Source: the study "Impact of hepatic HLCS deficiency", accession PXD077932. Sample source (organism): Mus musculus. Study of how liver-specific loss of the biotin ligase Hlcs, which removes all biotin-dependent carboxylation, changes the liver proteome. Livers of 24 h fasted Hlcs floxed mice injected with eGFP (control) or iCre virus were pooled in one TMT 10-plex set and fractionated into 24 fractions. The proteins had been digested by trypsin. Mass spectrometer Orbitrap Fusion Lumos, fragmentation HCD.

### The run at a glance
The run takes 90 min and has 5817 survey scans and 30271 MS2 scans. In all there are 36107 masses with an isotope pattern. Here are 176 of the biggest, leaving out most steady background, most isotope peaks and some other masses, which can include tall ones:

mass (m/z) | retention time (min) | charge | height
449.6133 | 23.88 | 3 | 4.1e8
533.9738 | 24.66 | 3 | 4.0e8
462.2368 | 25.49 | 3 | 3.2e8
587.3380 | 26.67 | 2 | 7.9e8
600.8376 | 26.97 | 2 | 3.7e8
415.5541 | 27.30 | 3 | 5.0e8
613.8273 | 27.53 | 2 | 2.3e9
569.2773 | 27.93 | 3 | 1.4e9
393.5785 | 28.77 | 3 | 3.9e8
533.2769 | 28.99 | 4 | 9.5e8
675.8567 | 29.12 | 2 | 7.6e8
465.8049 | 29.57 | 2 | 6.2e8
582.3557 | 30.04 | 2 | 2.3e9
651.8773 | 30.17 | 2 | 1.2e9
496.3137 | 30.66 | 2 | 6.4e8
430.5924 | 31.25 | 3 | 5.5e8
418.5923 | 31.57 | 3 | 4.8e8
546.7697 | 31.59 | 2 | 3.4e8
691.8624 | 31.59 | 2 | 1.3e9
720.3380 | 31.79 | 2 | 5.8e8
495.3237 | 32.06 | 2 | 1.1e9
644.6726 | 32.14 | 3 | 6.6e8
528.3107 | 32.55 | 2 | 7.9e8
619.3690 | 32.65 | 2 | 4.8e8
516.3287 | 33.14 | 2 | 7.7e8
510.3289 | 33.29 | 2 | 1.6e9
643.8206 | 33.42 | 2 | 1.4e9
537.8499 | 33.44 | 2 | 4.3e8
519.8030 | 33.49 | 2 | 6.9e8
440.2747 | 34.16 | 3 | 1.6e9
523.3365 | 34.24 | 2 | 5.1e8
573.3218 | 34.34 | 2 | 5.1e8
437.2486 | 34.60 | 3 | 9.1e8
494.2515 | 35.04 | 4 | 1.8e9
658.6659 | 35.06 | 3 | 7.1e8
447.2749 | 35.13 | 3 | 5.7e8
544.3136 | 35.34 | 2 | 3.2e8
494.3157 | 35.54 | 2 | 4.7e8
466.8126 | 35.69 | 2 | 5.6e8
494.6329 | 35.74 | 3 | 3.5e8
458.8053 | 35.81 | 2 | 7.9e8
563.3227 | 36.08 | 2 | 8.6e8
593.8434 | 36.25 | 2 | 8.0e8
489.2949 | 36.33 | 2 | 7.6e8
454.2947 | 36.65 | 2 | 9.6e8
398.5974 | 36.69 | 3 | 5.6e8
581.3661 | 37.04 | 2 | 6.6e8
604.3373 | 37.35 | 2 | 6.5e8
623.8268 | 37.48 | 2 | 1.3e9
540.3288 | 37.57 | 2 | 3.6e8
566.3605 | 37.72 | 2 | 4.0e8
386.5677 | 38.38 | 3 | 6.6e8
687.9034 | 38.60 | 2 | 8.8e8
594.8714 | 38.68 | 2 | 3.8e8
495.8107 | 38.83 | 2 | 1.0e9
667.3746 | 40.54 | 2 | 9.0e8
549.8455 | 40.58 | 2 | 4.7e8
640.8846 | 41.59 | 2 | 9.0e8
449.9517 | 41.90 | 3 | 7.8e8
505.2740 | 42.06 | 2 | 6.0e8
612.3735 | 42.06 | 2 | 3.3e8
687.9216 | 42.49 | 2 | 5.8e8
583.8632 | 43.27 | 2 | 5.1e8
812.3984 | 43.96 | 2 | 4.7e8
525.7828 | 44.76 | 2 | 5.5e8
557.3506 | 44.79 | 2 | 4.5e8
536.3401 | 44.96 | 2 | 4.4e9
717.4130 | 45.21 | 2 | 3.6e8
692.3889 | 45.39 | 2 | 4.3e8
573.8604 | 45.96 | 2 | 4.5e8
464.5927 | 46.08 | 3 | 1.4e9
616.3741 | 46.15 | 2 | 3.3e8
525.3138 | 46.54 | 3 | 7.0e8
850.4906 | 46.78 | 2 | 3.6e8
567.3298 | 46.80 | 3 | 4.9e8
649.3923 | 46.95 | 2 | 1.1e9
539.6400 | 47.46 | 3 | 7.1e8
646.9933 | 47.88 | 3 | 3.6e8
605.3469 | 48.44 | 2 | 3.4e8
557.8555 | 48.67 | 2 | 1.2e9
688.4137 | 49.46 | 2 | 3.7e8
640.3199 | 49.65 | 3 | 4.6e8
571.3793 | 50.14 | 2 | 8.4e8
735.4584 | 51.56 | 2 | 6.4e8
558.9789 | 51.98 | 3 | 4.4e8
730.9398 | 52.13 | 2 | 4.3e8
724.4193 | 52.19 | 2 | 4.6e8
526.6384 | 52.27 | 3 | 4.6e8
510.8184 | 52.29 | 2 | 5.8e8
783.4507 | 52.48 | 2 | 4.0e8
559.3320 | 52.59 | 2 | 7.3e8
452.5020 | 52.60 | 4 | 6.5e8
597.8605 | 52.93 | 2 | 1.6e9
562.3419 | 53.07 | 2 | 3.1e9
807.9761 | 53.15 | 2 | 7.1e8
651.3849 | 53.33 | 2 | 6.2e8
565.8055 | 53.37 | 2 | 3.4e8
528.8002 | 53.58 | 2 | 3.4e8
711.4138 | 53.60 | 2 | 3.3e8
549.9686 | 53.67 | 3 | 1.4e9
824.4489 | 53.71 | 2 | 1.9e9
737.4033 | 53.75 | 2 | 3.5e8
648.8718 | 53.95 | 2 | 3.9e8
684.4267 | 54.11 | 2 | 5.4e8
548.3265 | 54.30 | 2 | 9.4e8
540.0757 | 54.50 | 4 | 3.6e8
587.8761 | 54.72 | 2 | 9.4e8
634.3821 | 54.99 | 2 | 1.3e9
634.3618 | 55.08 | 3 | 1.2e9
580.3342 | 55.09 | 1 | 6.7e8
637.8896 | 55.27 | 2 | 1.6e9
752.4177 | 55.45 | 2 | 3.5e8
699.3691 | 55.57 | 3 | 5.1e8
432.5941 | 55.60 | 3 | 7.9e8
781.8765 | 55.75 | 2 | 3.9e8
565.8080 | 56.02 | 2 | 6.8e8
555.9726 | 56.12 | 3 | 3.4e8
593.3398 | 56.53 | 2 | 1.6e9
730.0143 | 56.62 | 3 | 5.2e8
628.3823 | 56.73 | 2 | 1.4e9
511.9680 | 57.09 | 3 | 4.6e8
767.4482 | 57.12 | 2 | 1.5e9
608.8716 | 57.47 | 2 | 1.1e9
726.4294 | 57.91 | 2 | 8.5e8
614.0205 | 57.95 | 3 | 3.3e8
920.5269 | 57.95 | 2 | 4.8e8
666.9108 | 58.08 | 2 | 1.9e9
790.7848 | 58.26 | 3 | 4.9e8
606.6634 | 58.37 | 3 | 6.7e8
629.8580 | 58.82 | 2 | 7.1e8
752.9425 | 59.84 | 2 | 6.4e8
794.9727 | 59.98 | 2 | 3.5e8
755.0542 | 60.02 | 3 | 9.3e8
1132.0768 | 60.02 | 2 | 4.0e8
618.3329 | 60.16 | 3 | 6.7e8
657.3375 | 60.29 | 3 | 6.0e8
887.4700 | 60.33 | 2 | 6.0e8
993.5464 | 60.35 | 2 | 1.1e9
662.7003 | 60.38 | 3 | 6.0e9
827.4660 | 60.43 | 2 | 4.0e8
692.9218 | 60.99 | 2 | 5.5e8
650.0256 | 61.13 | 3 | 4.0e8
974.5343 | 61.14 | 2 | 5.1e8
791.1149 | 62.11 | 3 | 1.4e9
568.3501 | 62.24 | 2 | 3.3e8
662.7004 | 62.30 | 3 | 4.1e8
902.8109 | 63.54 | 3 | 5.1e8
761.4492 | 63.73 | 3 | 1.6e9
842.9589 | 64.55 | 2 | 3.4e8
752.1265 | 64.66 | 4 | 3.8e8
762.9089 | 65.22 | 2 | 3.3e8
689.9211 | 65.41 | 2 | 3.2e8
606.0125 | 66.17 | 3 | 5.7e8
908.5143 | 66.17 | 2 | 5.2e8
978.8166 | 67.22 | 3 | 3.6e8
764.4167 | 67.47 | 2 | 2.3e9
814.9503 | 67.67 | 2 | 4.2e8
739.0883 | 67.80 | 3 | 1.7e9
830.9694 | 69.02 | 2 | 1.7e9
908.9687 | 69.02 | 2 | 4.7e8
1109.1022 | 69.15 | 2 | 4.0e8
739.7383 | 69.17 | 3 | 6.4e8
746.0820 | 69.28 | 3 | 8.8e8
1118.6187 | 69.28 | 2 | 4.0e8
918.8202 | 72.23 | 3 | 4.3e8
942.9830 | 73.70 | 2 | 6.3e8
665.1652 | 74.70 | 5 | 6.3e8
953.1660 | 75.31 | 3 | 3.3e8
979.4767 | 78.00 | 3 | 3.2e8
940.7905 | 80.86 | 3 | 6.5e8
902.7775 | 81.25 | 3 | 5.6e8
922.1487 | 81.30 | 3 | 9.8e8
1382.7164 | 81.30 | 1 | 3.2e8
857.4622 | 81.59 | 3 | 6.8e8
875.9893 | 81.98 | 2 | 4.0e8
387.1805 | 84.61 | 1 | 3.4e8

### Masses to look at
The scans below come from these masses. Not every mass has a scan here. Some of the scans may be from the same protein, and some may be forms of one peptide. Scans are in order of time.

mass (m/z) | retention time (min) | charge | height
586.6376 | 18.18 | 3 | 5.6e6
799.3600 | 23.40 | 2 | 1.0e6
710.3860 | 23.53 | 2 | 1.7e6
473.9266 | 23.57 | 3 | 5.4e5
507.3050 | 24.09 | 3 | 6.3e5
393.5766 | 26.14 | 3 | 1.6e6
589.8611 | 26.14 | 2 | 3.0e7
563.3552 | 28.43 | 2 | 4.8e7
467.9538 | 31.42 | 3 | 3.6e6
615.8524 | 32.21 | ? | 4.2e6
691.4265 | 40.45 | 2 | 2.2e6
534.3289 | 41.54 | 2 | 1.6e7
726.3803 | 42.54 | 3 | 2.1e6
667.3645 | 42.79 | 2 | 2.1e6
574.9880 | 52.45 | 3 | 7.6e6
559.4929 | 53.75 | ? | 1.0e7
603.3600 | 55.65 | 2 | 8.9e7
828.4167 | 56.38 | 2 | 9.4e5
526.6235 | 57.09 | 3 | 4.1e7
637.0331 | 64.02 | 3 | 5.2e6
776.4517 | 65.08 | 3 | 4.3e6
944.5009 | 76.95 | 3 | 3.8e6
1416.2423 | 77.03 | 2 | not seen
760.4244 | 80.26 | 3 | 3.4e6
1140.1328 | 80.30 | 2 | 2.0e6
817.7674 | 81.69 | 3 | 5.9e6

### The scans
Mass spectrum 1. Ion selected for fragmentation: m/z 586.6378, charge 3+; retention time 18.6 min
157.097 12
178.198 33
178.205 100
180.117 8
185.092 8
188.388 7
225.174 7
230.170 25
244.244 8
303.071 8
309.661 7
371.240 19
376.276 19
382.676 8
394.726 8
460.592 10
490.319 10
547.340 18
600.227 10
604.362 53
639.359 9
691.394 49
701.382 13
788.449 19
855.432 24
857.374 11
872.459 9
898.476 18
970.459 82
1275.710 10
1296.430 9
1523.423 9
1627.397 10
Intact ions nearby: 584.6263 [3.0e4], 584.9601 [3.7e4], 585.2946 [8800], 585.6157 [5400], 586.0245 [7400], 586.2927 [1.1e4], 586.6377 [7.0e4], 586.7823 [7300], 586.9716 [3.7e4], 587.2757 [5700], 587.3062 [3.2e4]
Matched peaks: 970.459 (b(9)), 604.362 (y(4)), 691.394 (y(5)), 230.170 (tag ion), 855.432 (b(8)), 788.449 (y(6)), 371.240 (b(3)), 376.276 (y(1)), 547.340 (y(3)), 157.097 (internal PS-CO), 600.227 (internal PGNTDD), 490.319 (y(2)), 639.359 (b(6)), 394.726 (y(6)++), 185.092 (internal PS)
Sequence: ITRPGNTDDPSGGNK[+229.1629] (confidence 99%)

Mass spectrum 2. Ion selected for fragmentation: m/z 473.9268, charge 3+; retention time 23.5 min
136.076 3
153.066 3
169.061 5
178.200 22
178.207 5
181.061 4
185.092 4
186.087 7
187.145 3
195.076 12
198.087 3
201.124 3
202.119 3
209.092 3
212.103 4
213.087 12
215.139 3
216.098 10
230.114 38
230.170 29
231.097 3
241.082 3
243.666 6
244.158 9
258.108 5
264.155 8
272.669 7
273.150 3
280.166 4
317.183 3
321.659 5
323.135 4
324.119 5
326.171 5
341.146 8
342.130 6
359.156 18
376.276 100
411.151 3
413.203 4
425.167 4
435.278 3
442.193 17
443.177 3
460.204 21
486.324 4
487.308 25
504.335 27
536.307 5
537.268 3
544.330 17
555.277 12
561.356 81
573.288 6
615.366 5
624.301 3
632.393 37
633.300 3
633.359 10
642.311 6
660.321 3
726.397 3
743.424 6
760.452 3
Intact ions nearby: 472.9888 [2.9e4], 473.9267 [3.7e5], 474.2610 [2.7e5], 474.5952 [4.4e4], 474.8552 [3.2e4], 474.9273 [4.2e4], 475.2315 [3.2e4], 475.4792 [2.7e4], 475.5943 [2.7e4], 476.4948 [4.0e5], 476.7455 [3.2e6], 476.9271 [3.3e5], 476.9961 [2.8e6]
Matched peaks: 376.276 (y(1)), 561.356 (y(3)), 230.114 (b(2)), 632.393 (y(4)), 230.170 (tag ion), 504.335 (y(2)), 487.308 (y(2)-NH3), 460.204 (b(4)), 359.156 (b(3)), 442.193 (b(4)-H2O), 544.330 (y(3)-NH3), 555.277 (b(5)-H2O), 213.087 (b(2)-NH3), 216.098 (internal SQ), 244.158 (y(2)-NH3++), 341.146 (b(3)-H2O), 186.087 (internal GQ), 272.669 (y(3)-NH3++), 743.424 (y(5)-NH3), 642.311 (b(6)-H2O), 573.288 (b(5)), 342.130 (b(3)-NH3), 615.366 (y(4)-NH3), 258.108 (internal QE), 212.103 (b(2)-H2O), 486.324 (y(2)-H2O), 215.139 (internal TL), 660.321 (b(6)), 231.097 (internal ET), 198.087 (internal SQ-H2O), 187.145 (internal TL-CO), 201.124 (internal LS), 443.177 (b(4)-NH3), 760.452 (y(5)), 202.119 (a(2))
Sequence: TQETLSQAGQK[+229.1629] (confidence 99%)

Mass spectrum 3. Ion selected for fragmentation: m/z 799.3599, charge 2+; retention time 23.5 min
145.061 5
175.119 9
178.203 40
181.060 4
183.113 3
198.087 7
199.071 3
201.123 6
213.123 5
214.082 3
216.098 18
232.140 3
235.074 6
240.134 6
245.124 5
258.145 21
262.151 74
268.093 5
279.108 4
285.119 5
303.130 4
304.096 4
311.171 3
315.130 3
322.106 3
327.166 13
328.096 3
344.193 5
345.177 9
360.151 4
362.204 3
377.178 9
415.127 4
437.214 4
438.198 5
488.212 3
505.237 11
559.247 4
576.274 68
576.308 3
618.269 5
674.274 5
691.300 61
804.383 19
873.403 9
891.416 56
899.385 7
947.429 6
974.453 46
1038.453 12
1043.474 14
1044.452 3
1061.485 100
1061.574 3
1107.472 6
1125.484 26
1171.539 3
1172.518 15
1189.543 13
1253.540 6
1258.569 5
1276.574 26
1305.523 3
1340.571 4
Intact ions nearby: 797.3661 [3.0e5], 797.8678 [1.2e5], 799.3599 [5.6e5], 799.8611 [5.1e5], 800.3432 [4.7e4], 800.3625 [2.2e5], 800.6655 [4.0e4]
Matched peaks: 1061.485 (y(10)-CH4SO), 262.151 (y(2)), 576.274 (y(5)), 691.300 (y(6)), 891.416 (y(8)), 974.453 (y(9)-CH4SO), 1276.574 (y(12)-CH4SO), 1125.484 (y(10)), 258.145 (b(3)), 804.383 (y(7)), 216.098 (internal SQ), 327.166 (b(4)-H2O), 1189.543 (y(11)-CH4SO), 1038.453 (y(9)), 505.237 (y(4)), 175.119 (y(1)), 377.178 (y(3)), 873.403 (y(8)-H2O), 345.177 (b(4)), 198.087 (internal SQ-H2O), 201.123 (internal LS), 235.074 (internal SM[+15.9949]), 1107.472 (y(10)-H2O), 240.134 (b(3)-H2O), 1253.540 (y(11)), 618.269 (y(11)-H2O++), 285.119 (internal SQS-H2O), 145.061 (b(2)), 674.274 (y(6)-NH3), 245.124 (y(2)-NH3), 559.247 (y(5)-NH3), 304.096 (internal SM[+15.9949]S-H2O), 303.130 (internal SQS), 1340.571 (y(12)), 360.151 (y(3)-NH3), 322.106 (internal SM[+15.9949]S), 488.212 (y(4)-NH3), 315.130 (internal DAQ), 183.113 (internal LS-H2O)
Sequence: SGLSQSM[+15.9949]SIDAQDSR (confidence 99%)

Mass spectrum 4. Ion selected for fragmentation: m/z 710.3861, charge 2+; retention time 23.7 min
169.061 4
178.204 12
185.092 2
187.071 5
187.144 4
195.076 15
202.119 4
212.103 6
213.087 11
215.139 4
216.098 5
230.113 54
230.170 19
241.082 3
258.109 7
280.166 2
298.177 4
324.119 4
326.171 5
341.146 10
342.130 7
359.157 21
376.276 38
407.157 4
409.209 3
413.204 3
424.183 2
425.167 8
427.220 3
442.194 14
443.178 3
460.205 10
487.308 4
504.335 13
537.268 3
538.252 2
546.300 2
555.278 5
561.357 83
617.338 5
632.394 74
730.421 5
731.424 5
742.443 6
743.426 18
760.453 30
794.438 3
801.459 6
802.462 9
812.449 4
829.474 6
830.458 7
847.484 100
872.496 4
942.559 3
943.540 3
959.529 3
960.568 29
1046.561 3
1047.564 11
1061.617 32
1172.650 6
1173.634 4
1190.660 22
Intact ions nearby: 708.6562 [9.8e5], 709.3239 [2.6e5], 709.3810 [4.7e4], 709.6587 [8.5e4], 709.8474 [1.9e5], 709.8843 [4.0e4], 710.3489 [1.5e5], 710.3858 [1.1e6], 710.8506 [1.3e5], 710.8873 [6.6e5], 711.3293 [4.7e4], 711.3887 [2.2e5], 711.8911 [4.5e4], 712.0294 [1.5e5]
The same neutral mass as scan 2, in a different charge state and at about the same time. Shared peaks include scan 2's b(2), b(3), b(4), y(1), y(2), y(3), y(4) and y(5).
Matched peaks: 847.484 (y(6)), 561.357 (y(3)), 632.394 (y(4)), 230.113 (b(2)), 376.276 (y(1)), 1061.617 (y(8)), 760.453 (y(5)), 960.568 (y(7)), 1190.660 (y(9)), 359.157 (b(3)), 230.170 (tag ion), 743.426 (y(5)-NH3), 442.194 (b(4)-H2O), 504.335 (y(2)), 213.087 (b(2)-NH3), 341.146 (b(3)-H2O), 460.205 (b(4)), 342.130 (b(3)-NH3), 830.458 (y(6)-NH3), 258.109 (internal QE), 1172.650 (y(9)-H2O), 212.103 (b(2)-H2O), 829.474 (y(6)-H2O), 555.278 (b(5)-H2O), 216.098 (internal SQ), 187.144 (internal TL-CO), 202.119 (a(2)), 215.139 (internal TL), 1173.634 (y(9)-NH3), 487.308 (y(2)-NH3), 942.559 (y(7)-H2O), 443.178 (b(4)-NH3), 943.540 (y(7)-NH3)
Sequence: TQETLSQAGQK[+229.1629] (confidence 99%)

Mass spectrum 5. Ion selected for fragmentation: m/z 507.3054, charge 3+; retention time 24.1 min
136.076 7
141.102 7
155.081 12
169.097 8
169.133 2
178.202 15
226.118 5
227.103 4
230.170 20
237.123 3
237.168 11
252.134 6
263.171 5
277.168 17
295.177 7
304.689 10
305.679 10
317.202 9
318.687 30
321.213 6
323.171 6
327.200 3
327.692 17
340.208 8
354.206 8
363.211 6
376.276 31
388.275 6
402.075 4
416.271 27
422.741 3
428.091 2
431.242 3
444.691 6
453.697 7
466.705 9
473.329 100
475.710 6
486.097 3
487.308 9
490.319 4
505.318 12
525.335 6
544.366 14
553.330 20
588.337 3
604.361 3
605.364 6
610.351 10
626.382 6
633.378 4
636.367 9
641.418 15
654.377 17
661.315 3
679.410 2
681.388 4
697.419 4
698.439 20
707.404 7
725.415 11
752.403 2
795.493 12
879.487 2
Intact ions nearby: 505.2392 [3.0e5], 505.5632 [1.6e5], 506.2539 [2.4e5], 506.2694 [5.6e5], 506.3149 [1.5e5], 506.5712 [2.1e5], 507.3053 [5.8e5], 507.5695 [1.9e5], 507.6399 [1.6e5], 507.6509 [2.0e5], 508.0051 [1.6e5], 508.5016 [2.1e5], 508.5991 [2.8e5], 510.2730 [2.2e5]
Matched peaks: 473.329 (y(2)), 376.276 (y(1)), 318.687 (b(4)-H2O++), 416.271 (b(2)), 698.439 (y(5)), 553.330 (b(3)), 230.170 (tag ion), 654.377 (b(4)), 327.692 (b(4)++), 277.168 (b(3)++), 641.418 (y(4)), 544.366 (y(3)), 155.081 (internal PG), 795.493 (y(6)), 237.168 (y(2)++), 725.415 (b(5)), 636.367 (b(4)-H2O), 317.202 (b(1)), 354.206 (b(5)-H2O++), 169.097 (internal AP), 141.102 (internal AP-CO), 707.404 (b(5)-H2O), 323.171 (internal APGP), 252.134 (internal PGP), 388.275 (a(2)), 525.335 (a(3)), 363.211 (b(5)++), 321.213 (y(4)++), 626.382 (a(4)), 226.118 (internal APG), 697.419 (a(5)), 431.242 (b(7)-H2O++), 879.487 (b(7))
Sequence: [+229.1629]-SVHTAPGPAPK[+229.1629] (confidence 99%)

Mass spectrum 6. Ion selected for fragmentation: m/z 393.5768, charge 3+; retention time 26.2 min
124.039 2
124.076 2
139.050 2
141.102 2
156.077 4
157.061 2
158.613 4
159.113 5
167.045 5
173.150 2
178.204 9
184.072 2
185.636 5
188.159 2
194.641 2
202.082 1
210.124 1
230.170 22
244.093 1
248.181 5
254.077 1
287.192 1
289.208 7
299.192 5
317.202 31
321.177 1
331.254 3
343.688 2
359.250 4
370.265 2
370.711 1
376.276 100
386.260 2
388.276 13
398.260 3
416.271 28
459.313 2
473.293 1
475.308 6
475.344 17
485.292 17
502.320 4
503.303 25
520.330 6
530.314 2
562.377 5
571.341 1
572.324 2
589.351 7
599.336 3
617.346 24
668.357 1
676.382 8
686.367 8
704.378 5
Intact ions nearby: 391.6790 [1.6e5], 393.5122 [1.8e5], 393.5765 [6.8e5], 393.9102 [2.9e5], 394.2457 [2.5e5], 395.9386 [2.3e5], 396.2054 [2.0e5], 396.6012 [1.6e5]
Matched peaks: 376.276 (y(1)), 317.202 (b(1)), 416.271 (b(2)), 503.303 (b(3)), 617.346 (b(4)), 230.170 (tag ion), 485.292 (b(3)-H2O), 475.344 (y(2)), 388.276 (a(2)), 676.382 (a(5)), 686.367 (b(5)-H2O), 589.351 (a(4)), 289.208 (a(1)), 475.308 (a(3)), 562.377 (y(3)), 704.378 (b(5)), 359.250 (y(1)-NH3), 599.336 (b(4)-H2O), 398.260 (b(2)-H2O), 184.072 (internal SN-H2O), 202.082 (internal SN)
Sequence: [+229.1629]-SVSNSVK[+229.1629] (confidence 99%)

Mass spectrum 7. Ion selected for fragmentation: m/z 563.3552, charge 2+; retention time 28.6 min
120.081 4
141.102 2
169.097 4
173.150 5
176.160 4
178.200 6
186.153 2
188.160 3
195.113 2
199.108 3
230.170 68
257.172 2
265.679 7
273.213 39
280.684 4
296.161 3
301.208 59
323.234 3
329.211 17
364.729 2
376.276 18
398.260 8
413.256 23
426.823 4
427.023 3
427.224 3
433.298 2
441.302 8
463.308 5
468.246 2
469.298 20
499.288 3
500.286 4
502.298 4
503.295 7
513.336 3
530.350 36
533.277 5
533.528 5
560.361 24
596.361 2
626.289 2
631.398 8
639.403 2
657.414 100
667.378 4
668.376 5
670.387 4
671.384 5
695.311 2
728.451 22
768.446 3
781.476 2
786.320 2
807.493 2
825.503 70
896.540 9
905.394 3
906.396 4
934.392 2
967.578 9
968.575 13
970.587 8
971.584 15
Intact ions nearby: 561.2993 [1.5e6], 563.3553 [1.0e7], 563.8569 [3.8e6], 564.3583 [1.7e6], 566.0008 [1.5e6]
Matched peaks: 657.414 (y(4)), 825.503 (y(6)), 230.170 (tag ion), 301.208 (b(1)), 273.213 (a(1)), 560.361 (y(3)), 413.256 (y(6)++), 728.451 (y(5)), 469.298 (b(3)), 376.276 (y(1)), 329.211 (y(4)++), 441.302 (a(3)), 398.260 (b(2)), 463.308 (y(2)), 169.097 (internal PA), 141.102 (internal PA-CO), 639.403 (y(4)-H2O), 195.113 (internal PP), 364.729 (y(5)++), 807.493 (y(6)-H2O)
Sequence: [+229.1629]-APAPPSK[+229.1629] (confidence 99%)

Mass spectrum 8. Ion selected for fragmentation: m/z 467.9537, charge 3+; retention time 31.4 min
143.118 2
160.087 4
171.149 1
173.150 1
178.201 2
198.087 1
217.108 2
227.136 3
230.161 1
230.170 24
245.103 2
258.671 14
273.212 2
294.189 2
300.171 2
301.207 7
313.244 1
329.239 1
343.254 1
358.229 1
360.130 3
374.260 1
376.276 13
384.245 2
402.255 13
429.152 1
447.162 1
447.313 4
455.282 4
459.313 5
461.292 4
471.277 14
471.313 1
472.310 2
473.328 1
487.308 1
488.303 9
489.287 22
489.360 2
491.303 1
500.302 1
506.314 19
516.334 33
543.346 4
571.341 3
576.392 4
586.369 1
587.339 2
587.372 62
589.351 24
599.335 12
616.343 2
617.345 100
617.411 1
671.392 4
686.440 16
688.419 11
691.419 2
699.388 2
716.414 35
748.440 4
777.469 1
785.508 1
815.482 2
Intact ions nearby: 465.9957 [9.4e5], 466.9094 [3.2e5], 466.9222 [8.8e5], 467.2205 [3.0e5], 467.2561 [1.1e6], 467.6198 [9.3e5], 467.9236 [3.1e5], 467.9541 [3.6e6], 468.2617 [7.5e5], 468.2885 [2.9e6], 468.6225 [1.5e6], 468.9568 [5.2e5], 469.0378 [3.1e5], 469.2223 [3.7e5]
Matched peaks: 230.170 (tag ion), 471.277 (b(3)), 376.276 (y(1)), 599.335 (b(4)), 459.313 (y(2)-H2O), 576.392 (y(3)), 571.341 (a(4)), 785.508 (y(5)-H2O), 230.161 (y(2)-H2O++)
Sequence: [+229.1629]-GSPQNLVTK[+229.1629] (confidence 90%)

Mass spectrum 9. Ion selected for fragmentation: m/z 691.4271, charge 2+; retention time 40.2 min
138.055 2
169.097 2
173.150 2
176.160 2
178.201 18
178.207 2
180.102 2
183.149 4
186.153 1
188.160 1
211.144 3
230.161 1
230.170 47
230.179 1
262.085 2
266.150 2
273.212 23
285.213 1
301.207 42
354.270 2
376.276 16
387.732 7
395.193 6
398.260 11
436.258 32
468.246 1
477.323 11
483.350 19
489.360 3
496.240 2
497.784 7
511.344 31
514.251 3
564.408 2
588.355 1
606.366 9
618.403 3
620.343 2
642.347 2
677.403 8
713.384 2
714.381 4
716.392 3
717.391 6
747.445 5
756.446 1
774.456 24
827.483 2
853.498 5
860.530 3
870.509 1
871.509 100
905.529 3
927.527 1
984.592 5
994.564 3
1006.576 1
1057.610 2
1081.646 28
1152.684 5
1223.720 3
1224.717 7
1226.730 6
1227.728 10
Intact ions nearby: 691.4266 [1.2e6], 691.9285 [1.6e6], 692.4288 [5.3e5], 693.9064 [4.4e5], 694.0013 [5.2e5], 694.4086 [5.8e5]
Matched peaks: 871.509 (y(6)), 230.170 (tag ion), 301.207 (b(1)), 436.258 (y(6)++), 511.344 (b(3)), 1081.646 (y(8)), 774.456 (y(5)), 273.212 (a(1)), 483.350 (a(3)), 376.276 (y(1)), 477.323 (y(2)), 398.260 (b(2)), 606.366 (y(3)), 677.403 (y(4)), 387.732 (y(5)++), 395.193 (internal PPAE), 853.498 (y(6)-H2O), 984.592 (y(7)), 183.149 (internal PL-CO), 905.529 (b(7)), 211.144 (internal PL), 496.240 (internal PPAET), 266.150 (internal PPA), 169.097 (internal PA), 588.355 (y(3)-H2O), 1006.576 (b(8)), 756.446 (y(5)-H2O)
Sequence: [+229.1629]-APLPPAETK[+229.1629] (confidence 99%)

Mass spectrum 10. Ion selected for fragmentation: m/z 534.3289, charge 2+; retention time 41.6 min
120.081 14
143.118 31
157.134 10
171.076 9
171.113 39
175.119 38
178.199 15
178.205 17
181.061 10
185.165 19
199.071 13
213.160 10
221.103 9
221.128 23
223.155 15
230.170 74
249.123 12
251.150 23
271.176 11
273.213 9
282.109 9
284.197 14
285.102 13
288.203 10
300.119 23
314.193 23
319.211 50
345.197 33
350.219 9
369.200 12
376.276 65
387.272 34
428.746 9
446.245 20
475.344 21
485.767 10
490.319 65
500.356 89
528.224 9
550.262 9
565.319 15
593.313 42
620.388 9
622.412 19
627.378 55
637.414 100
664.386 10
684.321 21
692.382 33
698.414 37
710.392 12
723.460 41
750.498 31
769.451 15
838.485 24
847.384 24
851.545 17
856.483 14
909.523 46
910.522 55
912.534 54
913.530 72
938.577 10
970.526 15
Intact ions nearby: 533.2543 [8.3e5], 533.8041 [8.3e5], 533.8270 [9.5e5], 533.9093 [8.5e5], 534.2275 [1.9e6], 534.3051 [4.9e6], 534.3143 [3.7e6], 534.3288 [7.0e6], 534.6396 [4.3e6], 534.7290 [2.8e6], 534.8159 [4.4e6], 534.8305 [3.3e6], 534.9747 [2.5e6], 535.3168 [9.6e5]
Matched peaks: no ion series assigned
Sequence: none found

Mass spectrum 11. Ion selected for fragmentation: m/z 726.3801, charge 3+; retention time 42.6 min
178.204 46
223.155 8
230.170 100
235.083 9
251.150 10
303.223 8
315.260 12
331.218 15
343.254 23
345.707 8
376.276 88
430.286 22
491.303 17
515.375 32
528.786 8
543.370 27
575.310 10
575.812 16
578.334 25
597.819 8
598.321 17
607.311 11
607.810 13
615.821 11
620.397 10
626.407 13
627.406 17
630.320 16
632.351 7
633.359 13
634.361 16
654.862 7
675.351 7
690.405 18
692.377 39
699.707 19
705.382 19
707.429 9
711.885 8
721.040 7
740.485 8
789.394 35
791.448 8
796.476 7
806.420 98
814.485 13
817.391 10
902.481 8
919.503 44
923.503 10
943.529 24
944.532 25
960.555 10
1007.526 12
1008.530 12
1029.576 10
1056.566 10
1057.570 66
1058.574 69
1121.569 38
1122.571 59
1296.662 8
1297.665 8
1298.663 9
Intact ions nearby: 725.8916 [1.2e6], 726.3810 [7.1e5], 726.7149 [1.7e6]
Matched peaks: 230.170 (tag ion), 806.420 (y(5)), 376.276 (y(1)), 1058.574 (b(8)-CH4SO isotope), 1057.570 (b(8)-CH4SO), 919.503 (y(6)), 692.377 (y(4)), 1121.569 (b(8)), 789.394 (y(5)-NH3), 515.375 (a(3)), 543.370 (b(3)), 944.532 (b(7)-CH4SO isotope), 578.334 (y(3)), 943.529 (b(7)-CH4SO), 343.254 (b(1)), 430.286 (b(2)), 690.405 (b(4)), 491.303 (y(2)), 814.485 (b(6)-CH4SO), 626.407 (b(4)-CH4SO), 1008.530 (b(7) isotope), 1007.526 (b(7)), 315.260 (a(1)), 1056.566 (y(7)), 251.150 (internal HL), 791.448 (b(5)), 528.786 (y(7)++), 223.155 (internal HL-CO), 902.481 (y(6)-NH3), 675.351 (y(4)-NH3)
Sequence: [+229.1629]-LSIM[+15.9949]TSENHLNNSDK[+229.1629] (confidence 99%)

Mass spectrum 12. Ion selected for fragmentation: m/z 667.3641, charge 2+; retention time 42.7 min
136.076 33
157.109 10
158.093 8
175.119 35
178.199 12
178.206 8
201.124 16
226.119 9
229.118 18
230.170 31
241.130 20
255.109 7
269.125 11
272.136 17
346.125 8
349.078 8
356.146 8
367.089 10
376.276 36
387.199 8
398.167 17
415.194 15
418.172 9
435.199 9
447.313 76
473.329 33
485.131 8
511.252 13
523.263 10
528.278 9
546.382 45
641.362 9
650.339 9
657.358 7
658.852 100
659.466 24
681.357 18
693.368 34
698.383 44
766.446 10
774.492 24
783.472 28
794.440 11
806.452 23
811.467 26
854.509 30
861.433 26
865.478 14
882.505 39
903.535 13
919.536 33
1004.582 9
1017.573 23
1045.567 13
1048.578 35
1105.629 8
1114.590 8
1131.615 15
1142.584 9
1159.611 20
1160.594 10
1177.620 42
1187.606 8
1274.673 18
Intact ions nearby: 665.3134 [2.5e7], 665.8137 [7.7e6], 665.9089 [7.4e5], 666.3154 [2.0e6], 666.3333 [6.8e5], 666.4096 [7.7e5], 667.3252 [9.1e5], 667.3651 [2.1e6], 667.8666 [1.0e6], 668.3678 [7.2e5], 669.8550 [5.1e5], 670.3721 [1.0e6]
Matched peaks: 658.852 (prec-NH3++), 698.383 (b(6)), 1177.620 (y(10)), 882.505 (b(8)), 175.119 (y(1)), 1048.578 (y(9)), 693.368 (y(6)), 136.076 (imm Y), 919.536 (y(8)), 854.509 (a(8)), 783.472 (a(7)), 811.467 (b(7)), 1017.573 (a(9)), 806.452 (y(7)), 1159.611 (b(10)), 681.357 (b(6)-NH3), 398.167 (b(3)-NH3), 272.136 (y(2)-NH3), 1131.615 (a(10)), 415.194 (b(3)), 865.478 (b(8)-NH3), 511.252 (b(4)-NH3), 1045.567 (b(9)), 269.125 (b(2)-NH3), 794.440 (b(7)-NH3), 1160.594 (y(10)-NH3), 523.263 (y(4)), 157.109 (y(1)-H2O), 435.199 (y(3)-NH3), 528.278 (b(4)), 641.362 (b(5)), 1142.584 (b(10)-NH3), 158.093 (y(1)-NH3), 387.199 (a(3))
Sequence: REELIGIAYNR (confidence 99%)

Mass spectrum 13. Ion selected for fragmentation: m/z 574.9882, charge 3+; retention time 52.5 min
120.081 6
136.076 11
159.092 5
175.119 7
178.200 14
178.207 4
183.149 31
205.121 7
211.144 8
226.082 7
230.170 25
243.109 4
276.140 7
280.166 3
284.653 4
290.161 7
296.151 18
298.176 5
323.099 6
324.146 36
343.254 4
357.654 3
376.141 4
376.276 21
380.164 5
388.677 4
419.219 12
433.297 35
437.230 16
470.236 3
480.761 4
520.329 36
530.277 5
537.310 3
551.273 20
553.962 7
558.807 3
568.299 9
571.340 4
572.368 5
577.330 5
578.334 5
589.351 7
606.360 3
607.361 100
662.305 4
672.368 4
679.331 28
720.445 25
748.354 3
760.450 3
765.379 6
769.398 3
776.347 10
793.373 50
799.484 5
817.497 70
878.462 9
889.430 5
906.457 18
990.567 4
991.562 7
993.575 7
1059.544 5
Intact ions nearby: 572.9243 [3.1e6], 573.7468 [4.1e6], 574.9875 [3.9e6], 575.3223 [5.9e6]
Matched peaks: 607.361 (y(4)), 817.497 (y(6)), 793.373 (b(6)), 324.146 (b(2)), 520.329 (y(3)), 433.297 (y(2)), 183.149 (internal LP-CO), 679.331 (b(5)), 230.170 (tag ion), 720.445 (y(5)), 376.276 (y(1)), 551.273 (b(4)), 296.151 (a(2)), 906.457 (b(7)), 437.230 (b(3)), 419.219 (b(3)-H2O), 776.347 (b(6)-NH3), 878.462 (a(7)), 211.144 (internal LP), 276.140 (b(4)++), 589.351 (y(4)-H2O), 765.379 (a(6)), 159.092 (imm W), 889.430 (b(7)-NH3), 298.176 (internal PIS), 799.484 (y(6)-H2O), 578.334 (y(9)-NH3++), 662.305 (b(5)-NH3), 243.109 (internal NQ), 388.677 (b(6)-NH3++), 280.166 (internal PIS-H2O), 470.236 (internal LNQN)
Sequence: HWLNQNLPISSGK[+229.1629] (confidence 99%)

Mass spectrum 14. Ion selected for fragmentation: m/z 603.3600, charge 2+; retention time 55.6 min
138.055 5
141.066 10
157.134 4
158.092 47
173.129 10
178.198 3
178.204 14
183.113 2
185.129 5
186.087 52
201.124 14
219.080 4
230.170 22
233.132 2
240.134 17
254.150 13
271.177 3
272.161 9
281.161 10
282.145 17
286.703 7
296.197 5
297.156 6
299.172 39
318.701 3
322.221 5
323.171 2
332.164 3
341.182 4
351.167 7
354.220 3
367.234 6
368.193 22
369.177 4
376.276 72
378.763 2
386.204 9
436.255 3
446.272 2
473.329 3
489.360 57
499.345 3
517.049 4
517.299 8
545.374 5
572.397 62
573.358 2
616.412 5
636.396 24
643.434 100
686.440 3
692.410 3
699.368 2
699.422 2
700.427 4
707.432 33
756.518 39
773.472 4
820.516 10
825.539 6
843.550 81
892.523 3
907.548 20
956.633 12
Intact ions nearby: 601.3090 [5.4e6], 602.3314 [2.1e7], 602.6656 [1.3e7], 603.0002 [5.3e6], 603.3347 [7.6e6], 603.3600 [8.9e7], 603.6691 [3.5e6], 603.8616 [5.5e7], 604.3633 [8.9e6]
Matched peaks: 643.434 (y(4)-CH4SO), 843.550 (y(6)-CH4SO), 376.276 (y(1)), 572.397 (y(3)-CH4SO), 489.360 (y(2)), 186.087 (b(2)), 158.092 (a(2)), 756.518 (y(5)-CH4SO), 299.172 (b(3)), 707.432 (y(4)), 636.396 (y(3)), 230.170 (tag ion), 368.193 (b(4)-H2O), 907.548 (y(6)), 282.145 (b(3)-NH3), 201.124 (internal LS), 254.150 (internal ALS-H2O), 956.633 (y(7)-CH4SO), 820.516 (y(5)), 281.161 (b(3)-H2O), 173.129 (internal LS-CO), 386.204 (b(4)), 272.161 (internal ALS), 185.129 (internal AL), 322.221 (y(4)-CH4SO++), 369.177 (b(4)-NH3), 219.080 (internal AM[+15.9949]), 157.134 (internal AL-CO), 332.164 (internal LAM[+15.9949]), 271.177 (a(3)), 354.220 (y(4)++), 183.113 (internal LS-H2O)
Sequence: NALSLAM[+15.9949]LK[+229.1629] (confidence 99%)

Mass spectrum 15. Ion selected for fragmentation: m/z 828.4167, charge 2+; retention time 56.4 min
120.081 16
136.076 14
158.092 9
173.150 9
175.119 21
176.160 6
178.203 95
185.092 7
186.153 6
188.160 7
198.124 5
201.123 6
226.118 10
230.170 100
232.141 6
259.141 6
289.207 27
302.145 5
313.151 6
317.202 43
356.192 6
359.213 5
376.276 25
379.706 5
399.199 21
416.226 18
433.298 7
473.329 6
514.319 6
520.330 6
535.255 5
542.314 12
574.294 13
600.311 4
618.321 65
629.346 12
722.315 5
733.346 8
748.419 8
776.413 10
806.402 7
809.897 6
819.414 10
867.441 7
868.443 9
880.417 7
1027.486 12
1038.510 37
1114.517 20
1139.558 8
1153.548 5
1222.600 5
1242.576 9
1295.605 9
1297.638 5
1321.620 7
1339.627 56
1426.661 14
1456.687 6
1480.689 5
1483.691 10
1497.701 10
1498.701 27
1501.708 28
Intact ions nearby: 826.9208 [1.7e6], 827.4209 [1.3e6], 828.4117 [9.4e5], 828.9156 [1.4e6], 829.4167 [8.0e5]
Matched peaks: 230.170 (tag ion), 618.321 (y(6)), 1339.627 (y(12)), 317.202 (b(1)), 1038.510 (b(7)), 289.207 (a(1)), 175.119 (y(1)), 399.199 (y(4)-NH3), 1114.517 (y(10)), 416.226 (y(4)), 120.081 (imm F), 542.314 (b(3)), 629.346 (b(4)), 1027.486 (y(9)), 226.118 (internal PQ), 776.413 (b(5)), 819.414 (prec-H2O++), 1242.576 (y(11)), 158.092 (y(1)-NH3), 1139.558 (b(8)), 733.346 (y(7)), 748.419 (a(5)), 185.092 (internal PS), 1321.620 (y(12)-H2O), 880.417 (y(8)), 313.151 (internal PQS), 232.141 (y(2)), 514.319 (a(3)), 722.315 (internal PQSFFD), 1222.600 (b(9)-H2O), 302.145 (y(3)-NH3), 198.124 (internal PQ-CO), 600.311 (y(6)-H2O)
Sequence: [+229.1629]-SPQSFFDTTPSGR (confidence 99%)

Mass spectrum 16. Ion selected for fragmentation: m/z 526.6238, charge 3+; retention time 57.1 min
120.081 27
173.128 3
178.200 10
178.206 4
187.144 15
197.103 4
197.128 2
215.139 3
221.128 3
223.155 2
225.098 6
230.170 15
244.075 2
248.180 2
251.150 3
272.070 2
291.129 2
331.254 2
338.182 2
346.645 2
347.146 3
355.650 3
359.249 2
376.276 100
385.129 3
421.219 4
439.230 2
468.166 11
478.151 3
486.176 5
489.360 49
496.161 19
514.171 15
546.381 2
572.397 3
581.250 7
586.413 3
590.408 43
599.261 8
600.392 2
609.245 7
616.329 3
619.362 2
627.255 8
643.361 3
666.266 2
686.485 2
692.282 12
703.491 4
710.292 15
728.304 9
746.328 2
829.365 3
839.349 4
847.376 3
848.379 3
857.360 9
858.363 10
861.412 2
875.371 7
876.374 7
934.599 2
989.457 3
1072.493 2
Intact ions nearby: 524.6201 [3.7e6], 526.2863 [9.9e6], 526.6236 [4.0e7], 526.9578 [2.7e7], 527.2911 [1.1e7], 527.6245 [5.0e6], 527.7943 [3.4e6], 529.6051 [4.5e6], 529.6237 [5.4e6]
Matched peaks: no ion series assigned
Sequence: no peptide assigned

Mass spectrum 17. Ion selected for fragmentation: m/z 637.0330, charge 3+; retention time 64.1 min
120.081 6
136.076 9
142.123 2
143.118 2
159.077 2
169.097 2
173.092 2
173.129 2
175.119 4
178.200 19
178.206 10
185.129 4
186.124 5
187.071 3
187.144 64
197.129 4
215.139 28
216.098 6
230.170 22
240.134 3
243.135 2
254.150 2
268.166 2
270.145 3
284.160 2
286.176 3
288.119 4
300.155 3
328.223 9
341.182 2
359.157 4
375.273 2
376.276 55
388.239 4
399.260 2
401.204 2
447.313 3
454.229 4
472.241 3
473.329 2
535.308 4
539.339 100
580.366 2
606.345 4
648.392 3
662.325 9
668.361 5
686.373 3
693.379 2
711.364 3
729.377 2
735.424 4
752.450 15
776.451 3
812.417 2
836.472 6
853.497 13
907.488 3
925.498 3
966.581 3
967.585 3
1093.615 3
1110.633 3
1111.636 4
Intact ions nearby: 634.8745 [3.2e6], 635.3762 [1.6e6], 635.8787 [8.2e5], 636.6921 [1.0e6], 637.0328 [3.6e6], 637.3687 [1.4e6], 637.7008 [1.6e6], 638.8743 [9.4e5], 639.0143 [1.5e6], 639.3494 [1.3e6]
Matched peaks: 539.339 (y(2)), 187.144 (a(2)), 376.276 (y(1)), 215.139 (b(2)), 230.170 (tag ion), 752.450 (y(4)), 853.497 (y(5)), 136.076 (imm Y), 328.223 (b(3)), 216.098 (internal TN), 836.472 (y(5)-NH3), 668.361 (b(7)-H2O), 735.424 (y(4)-NH3), 197.129 (b(2)-H2O), 288.119 (internal TGE), 185.129 (internal LA), 359.157 (internal ATGE), 1111.636 (y(8) isotope), 925.498 (b(10)-H2O), 187.071 (internal GE), 1110.633 (y(8)), 300.155 (internal GEL), 1093.615 (y(8)-NH3), 967.585 (y(6) isotope), 966.581 (y(6)), 686.373 (b(7)), 286.176 (internal LAT), 243.135 (internal EL), 401.204 (internal TGEL), 399.260 (b(4)), 159.077 (internal TG), 268.166 (internal LAT-H2O), 173.092 (internal AT)
Sequence: TILATGELGSLTNVYK[+229.1629] (confidence 99%)

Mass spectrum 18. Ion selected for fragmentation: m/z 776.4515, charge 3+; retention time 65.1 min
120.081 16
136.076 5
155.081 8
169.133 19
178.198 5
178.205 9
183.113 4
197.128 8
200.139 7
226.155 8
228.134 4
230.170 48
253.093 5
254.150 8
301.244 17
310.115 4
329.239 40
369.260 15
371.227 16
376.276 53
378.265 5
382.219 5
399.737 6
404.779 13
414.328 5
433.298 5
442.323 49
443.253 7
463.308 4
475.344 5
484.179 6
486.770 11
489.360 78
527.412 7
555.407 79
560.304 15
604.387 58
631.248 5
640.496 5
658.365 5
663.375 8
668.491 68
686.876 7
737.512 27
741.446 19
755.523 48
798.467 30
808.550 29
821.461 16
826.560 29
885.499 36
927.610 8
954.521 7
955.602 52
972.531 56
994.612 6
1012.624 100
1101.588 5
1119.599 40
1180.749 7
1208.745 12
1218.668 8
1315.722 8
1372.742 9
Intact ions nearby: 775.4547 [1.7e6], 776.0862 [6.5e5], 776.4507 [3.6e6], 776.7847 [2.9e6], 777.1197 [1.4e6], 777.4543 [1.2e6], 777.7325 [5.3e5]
Matched peaks: 1012.624 (b(8)), 555.407 (b(3)), 489.360 (y(2)), 668.491 (b(4)), 604.387 (y(3)), 972.531 (y(7)), 376.276 (y(1)), 955.602 (b(7)), 442.323 (b(2)), 755.523 (b(5)), 230.170 (tag ion), 1119.599 (y(8)), 329.239 (b(1)), 885.499 (y(6)), 798.467 (y(5)), 826.560 (b(6)), 808.550 (b(6)-H2O), 737.512 (b(5)-H2O), 741.446 (y(4)), 169.133 (internal PV-CO), 301.244 (a(1)), 120.081 (imm F), 371.227 (y(4)++), 560.304 (y(8)++), 1208.745 (b(10)), 486.770 (y(7)++), 1372.742 (y(11)), 927.610 (a(7)), 155.081 (internal GP), 197.128 (internal PV), 1315.722 (y(10)), 1218.668 (y(9)), 254.150 (internal GPV), 954.521 (y(7)-H2O), 1180.749 (a(10)), 443.253 (y(6)++), 527.412 (a(3)), 686.876 (y(11)++), 399.737 (y(5)++), 994.612 (b(8)-H2O), 640.496 (a(4)), 658.365 (y(10)++), 1101.588 (y(8)-H2O), 253.093 (internal HD), 414.328 (a(2)), 310.115 (internal GHD)
Sequence: [+229.1629]-VIIISAEGPVFSSGHDLK[+229.1629] (confidence 99%)

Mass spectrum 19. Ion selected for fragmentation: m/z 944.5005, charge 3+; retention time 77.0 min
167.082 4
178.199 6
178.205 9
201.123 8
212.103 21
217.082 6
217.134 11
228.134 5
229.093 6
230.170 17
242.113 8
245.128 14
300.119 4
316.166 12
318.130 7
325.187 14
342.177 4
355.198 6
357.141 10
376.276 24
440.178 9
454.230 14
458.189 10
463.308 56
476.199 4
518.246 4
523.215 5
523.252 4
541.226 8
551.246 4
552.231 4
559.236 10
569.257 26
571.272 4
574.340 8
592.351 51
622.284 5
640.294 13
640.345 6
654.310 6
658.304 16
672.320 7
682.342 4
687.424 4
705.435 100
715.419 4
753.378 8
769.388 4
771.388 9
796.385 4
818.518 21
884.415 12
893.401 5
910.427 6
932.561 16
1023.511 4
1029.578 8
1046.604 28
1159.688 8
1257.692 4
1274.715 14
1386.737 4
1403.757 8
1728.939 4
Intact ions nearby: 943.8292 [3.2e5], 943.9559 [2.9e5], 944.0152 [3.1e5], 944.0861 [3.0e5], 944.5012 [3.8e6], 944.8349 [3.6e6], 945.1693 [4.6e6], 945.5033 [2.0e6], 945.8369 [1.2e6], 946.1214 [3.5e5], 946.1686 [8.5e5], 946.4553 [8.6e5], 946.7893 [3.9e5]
Matched peaks: 705.435 (y(4)), 463.308 (y(2)), 592.351 (y(3)), 1046.604 (y(7)), 569.257 (internal PNLED), 376.276 (y(1)), 212.103 (internal PN), 818.518 (y(5)), 230.170 (tag ion), 932.561 (y(6)), 658.304 (b(7)-H2O), 325.187 (internal PNL), 245.128 (internal PF), 454.230 (internal PNLE), 1274.715 (y(9)), 316.166 (internal PFA), 217.134 (internal PF-CO), 771.388 (b(8)-H2O), 574.340 (y(3)-H2O), 1403.757 (y(10)), 1159.688 (y(8)), 1029.578 (y(7)-NH3), 201.123 (b(2)), 318.130 (internal TTD), 217.082 (internal TD), 640.345 (internal PFAPNL), 229.093 (internal NN), 228.134 (internal NL), 342.177 (internal INN), 682.342 (internal PNLEDI), 300.119 (internal TTD-H2O), 687.424 (y(4)-H2O), 1257.692 (y(9)-NH3), 518.246 (b(5)), 1386.737 (y(10)-NH3)
Sequence: VTTDTGTIPFAPNLEDINNILESK[+229.1629] (confidence 99%)

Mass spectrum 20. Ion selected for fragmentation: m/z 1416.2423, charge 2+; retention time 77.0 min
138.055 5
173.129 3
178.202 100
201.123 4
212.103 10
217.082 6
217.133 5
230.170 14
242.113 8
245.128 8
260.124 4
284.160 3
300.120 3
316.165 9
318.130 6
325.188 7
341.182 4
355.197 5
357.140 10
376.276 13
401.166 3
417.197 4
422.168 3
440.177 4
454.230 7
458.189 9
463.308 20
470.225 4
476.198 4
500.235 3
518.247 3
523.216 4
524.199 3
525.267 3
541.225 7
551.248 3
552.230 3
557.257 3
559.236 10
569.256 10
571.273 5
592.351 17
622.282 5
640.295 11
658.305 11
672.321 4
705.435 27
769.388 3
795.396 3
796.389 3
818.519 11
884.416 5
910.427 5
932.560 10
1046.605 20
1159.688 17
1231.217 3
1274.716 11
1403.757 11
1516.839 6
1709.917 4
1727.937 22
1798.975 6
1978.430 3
The same neutral mass as scan 19, at another charge and at about the same time. Recurring here: scan 19's y(3), y(4), y(5), y(6), y(7), y(8), y(9) and y(10).
Matched peaks: 705.435 (y(4)), 1727.937 (y(13)), 1046.605 (y(7)), 463.308 (y(2)), 592.351 (y(3)), 1159.688 (y(8)), 230.170 (tag ion), 376.276 (y(1)), 1403.757 (y(10)), 1274.716 (y(9)), 818.519 (y(5)), 658.305 (b(7)-H2O), 569.256 (internal PNLED), 212.103 (internal PN), 932.560 (y(6)), 316.165 (internal PFA), 242.113 (internal TGT-H2O), 245.128 (internal PF), 454.230 (internal PNLE), 325.188 (internal PNL), 217.082 (internal TD), 1516.839 (y(11)), 318.130 (internal TTD), 1798.975 (y(14)), 217.133 (internal PF-CO), 260.124 (internal TGT), 417.197 (b(4)), 1709.917 (y(13)-H2O), 201.123 (b(2)), 284.160 (b(3)-H2O), 518.247 (b(5)), 557.257 (b(6)-H2O), 500.235 (b(5)-H2O), 300.120 (internal TTD-H2O), 173.129 (a(2))
Sequence: VTTDTGTIPFAPNLEDINNILESK[+229.1629] (confidence 99%)

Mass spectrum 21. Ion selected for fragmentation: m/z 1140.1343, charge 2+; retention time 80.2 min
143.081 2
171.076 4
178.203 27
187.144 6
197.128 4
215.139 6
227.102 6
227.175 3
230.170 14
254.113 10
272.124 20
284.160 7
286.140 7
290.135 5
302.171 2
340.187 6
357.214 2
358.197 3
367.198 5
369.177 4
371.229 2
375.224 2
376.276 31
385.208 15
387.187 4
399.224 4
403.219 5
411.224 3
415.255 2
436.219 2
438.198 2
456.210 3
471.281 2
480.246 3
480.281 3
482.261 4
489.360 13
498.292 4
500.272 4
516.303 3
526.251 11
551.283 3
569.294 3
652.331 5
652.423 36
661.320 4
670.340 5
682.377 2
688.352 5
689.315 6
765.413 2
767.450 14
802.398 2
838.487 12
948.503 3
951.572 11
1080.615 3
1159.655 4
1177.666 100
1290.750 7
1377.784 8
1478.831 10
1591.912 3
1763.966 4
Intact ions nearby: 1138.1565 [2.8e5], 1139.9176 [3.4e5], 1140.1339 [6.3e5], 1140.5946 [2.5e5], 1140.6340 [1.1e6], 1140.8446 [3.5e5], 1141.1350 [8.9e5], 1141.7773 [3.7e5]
Matched peaks: 1177.666 (y(8)), 652.423 (y(3)), 376.276 (y(1)), 272.124 (b(3)-H2O), 385.208 (b(4)-H2O), 767.450 (y(4)), 230.170 (tag ion), 489.360 (y(2)), 838.487 (y(5)), 951.572 (y(6)), 526.251 (internal PELAD), 1478.831 (y(11)), 1377.784 (y(10)), 284.160 (internal STI-H2O), 1290.750 (y(9)), 286.140 (internal LGD), 689.315 (internal PELADY), 227.102 (internal PE), 187.144 (internal TI-CO), 340.187 (internal IPE), 215.139 (internal TI), 403.219 (b(4)), 290.135 (b(3)), 688.352 (b(7)), 670.340 (b(7)-H2O), 197.128 (internal TI-H2O), 399.224 (internal ILGD), 387.187 (internal GDIT), 171.076 (b(2)-H2O), 1763.966 (y(14)), 498.292 (b(5)-H2O), 1159.655 (y(8)-H2O), 1080.615 (y(7)), 516.303 (b(5)), 411.224 (internal PELA), 1591.912 (y(12)), 227.175 (internal IL), 375.224 (a(4)), 302.171 (internal STI), 415.255 (internal STIL)
Sequence: TSTILGDITSIPELADYIK[+229.1629] (confidence 99%)

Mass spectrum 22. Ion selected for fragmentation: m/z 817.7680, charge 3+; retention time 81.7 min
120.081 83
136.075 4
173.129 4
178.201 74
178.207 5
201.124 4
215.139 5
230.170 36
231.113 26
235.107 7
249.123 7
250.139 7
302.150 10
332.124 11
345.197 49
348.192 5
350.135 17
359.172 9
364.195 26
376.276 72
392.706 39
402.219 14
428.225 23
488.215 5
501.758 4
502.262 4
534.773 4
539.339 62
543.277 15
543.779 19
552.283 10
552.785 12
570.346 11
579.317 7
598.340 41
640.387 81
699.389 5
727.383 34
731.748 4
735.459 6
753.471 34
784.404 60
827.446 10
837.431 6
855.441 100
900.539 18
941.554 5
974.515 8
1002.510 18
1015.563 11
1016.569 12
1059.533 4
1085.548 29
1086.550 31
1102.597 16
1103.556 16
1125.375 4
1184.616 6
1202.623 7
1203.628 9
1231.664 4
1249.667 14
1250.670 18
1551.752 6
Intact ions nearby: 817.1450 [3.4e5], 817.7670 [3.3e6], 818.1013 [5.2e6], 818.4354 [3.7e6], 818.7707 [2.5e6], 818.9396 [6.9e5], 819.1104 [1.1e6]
Matched peaks: 855.441 (b(7)), 120.081 (imm F), 640.387 (y(3)), 376.276 (y(1)), 539.339 (y(2)), 784.404 (b(6)), 345.197 (b(1)), 598.340 (b(4)), 230.170 (tag ion), 753.471 (y(4)), 727.383 (b(5)), 1086.550 (b(9)-H2O isotope), 1085.548 (b(9)-H2O), 231.113 (internal FT-H2O), 1002.510 (b(8)), 900.539 (y(5)), 1250.670 (y(8) isotope), 350.135 (internal FSD), 1102.597 (y(7)), 1103.556 (b(9)), 402.219 (b(2)), 1249.667 (y(8)), 1016.569 (y(6) isotope), 332.124 (internal FSD-H2O), 1015.563 (y(6)), 570.346 (a(4)), 827.446 (a(7)), 1203.628 (b(10) isotope), 974.515 (a(8)), 249.123 (internal FT), 235.107 (internal FS), 1202.623 (b(10)), 1551.752 (b(13)), 837.431 (b(7)-H2O), 1184.616 (b(10)-H2O), 735.459 (y(4)-H2O), 699.389 (a(5)), 215.139 (internal LT), 348.192 (internal FTV), 201.124 (internal TV), 1231.664 (y(8)-H2O), 136.075 (imm Y), 173.129 (internal TV-CO)
Sequence: [+229.1629]-N[+0.9840]GPVEGAFTVFSDFLTYK[+229.1629] (confidence 99%)

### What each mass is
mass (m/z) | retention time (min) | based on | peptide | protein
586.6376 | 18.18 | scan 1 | ITRPGNTDDPSGGNK[+229.1629] | Hnrnpll
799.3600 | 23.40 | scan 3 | SGLSQSM[+15.9949]SIDAQDSR | Cobll1
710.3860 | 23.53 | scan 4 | TQETLSQAGQK[+229.1629] | Tpd52l2
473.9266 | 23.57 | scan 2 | TQETLSQAGQK[+229.1629] | Tpd52l2
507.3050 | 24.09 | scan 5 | [+229.1629]-SVHTAPGPAPK[+229.1629] | Cobll1
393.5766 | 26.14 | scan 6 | [+229.1629]-SVSNSVK[+229.1629] | Ctsb
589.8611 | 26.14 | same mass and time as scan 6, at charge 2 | [+229.1629]-SVSNSVK[+229.1629] | Ctsb
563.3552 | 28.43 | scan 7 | [+229.1629]-APAPPSK[+229.1629] | Cobll1 (or a close relative)
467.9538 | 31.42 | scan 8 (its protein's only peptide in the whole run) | [+229.1629]-GSPQNLVTK[+229.1629] | Col12a1 (rests on one peptide)
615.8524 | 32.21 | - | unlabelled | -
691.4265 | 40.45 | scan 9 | [+229.1629]-APLPPAETK[+229.1629] | Cobll1
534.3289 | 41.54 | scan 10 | unlabelled | -
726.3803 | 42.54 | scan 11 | [+229.1629]-LSIM[+15.9949]TSENHLNNSDK[+229.1629] | Fermt2
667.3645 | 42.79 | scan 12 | REELIGIAYNR | Fermt2
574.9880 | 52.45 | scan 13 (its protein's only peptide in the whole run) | HWLNQNLPISSGK[+229.1629] | Mpst (rests on one peptide)
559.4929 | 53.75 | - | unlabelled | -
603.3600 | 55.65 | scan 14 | NALSLAM[+15.9949]LK[+229.1629] | Echdc3
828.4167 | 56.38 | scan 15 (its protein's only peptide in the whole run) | [+229.1629]-SPQSFFDTTPSGR | Abcc3 (rests on one peptide)
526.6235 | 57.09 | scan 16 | unlabelled | -
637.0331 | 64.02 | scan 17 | TILATGELGSLTNVYK[+229.1629] | Dera
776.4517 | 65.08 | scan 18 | [+229.1629]-VIIISAEGPVFSSGHDLK[+229.1629] | Echdc3
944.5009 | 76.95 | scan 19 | VTTDTGTIPFAPNLEDINNILESK[+229.1629] | Cobll1
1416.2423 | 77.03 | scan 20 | VTTDTGTIPFAPNLEDINNILESK[+229.1629] | Cobll1
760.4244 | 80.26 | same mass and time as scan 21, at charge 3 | TSTILGDITSIPELADYIK[+229.1629] | Fermt2
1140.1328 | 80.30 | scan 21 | TSTILGDITSIPELADYIK[+229.1629] | Fermt2
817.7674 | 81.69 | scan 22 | [+229.1629]-N[+0.9840]GPVEGAFTVFSDFLTYK[+229.1629] | Ctsb

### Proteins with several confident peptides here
- Scans 3, 5, 7, 9, 19 and 20: 5 peptides of Cordon-bleu protein-like 1 (Cobll1, Q3UMF0). These scans cover residues 65-73, 404-410, 911-934, 969-979 and 1259-1273 of its 1273 residues. 1 of the peptides could also come from a close relative.
- Scans 6 and 22: 2 peptides of Cathepsin B (Ctsb, P10605). These scans cover residues 231-237 and 246-263 of its 339 residues.
- Scans 11, 12 and 21: 3 peptides of Fermitin family homolog 2 (Fermt2, Q8CIB5). These scans cover residues 327-341, 362-380 and 582-592 of its 680 residues.
- Scans 14 and 18: 2 peptides of Enoyl-CoA hydratase domain-containing protein 3, mitochondrial (Echdc3, Q9D7J9). These scans cover residues 68-76 and 93-110 of its 300 residues.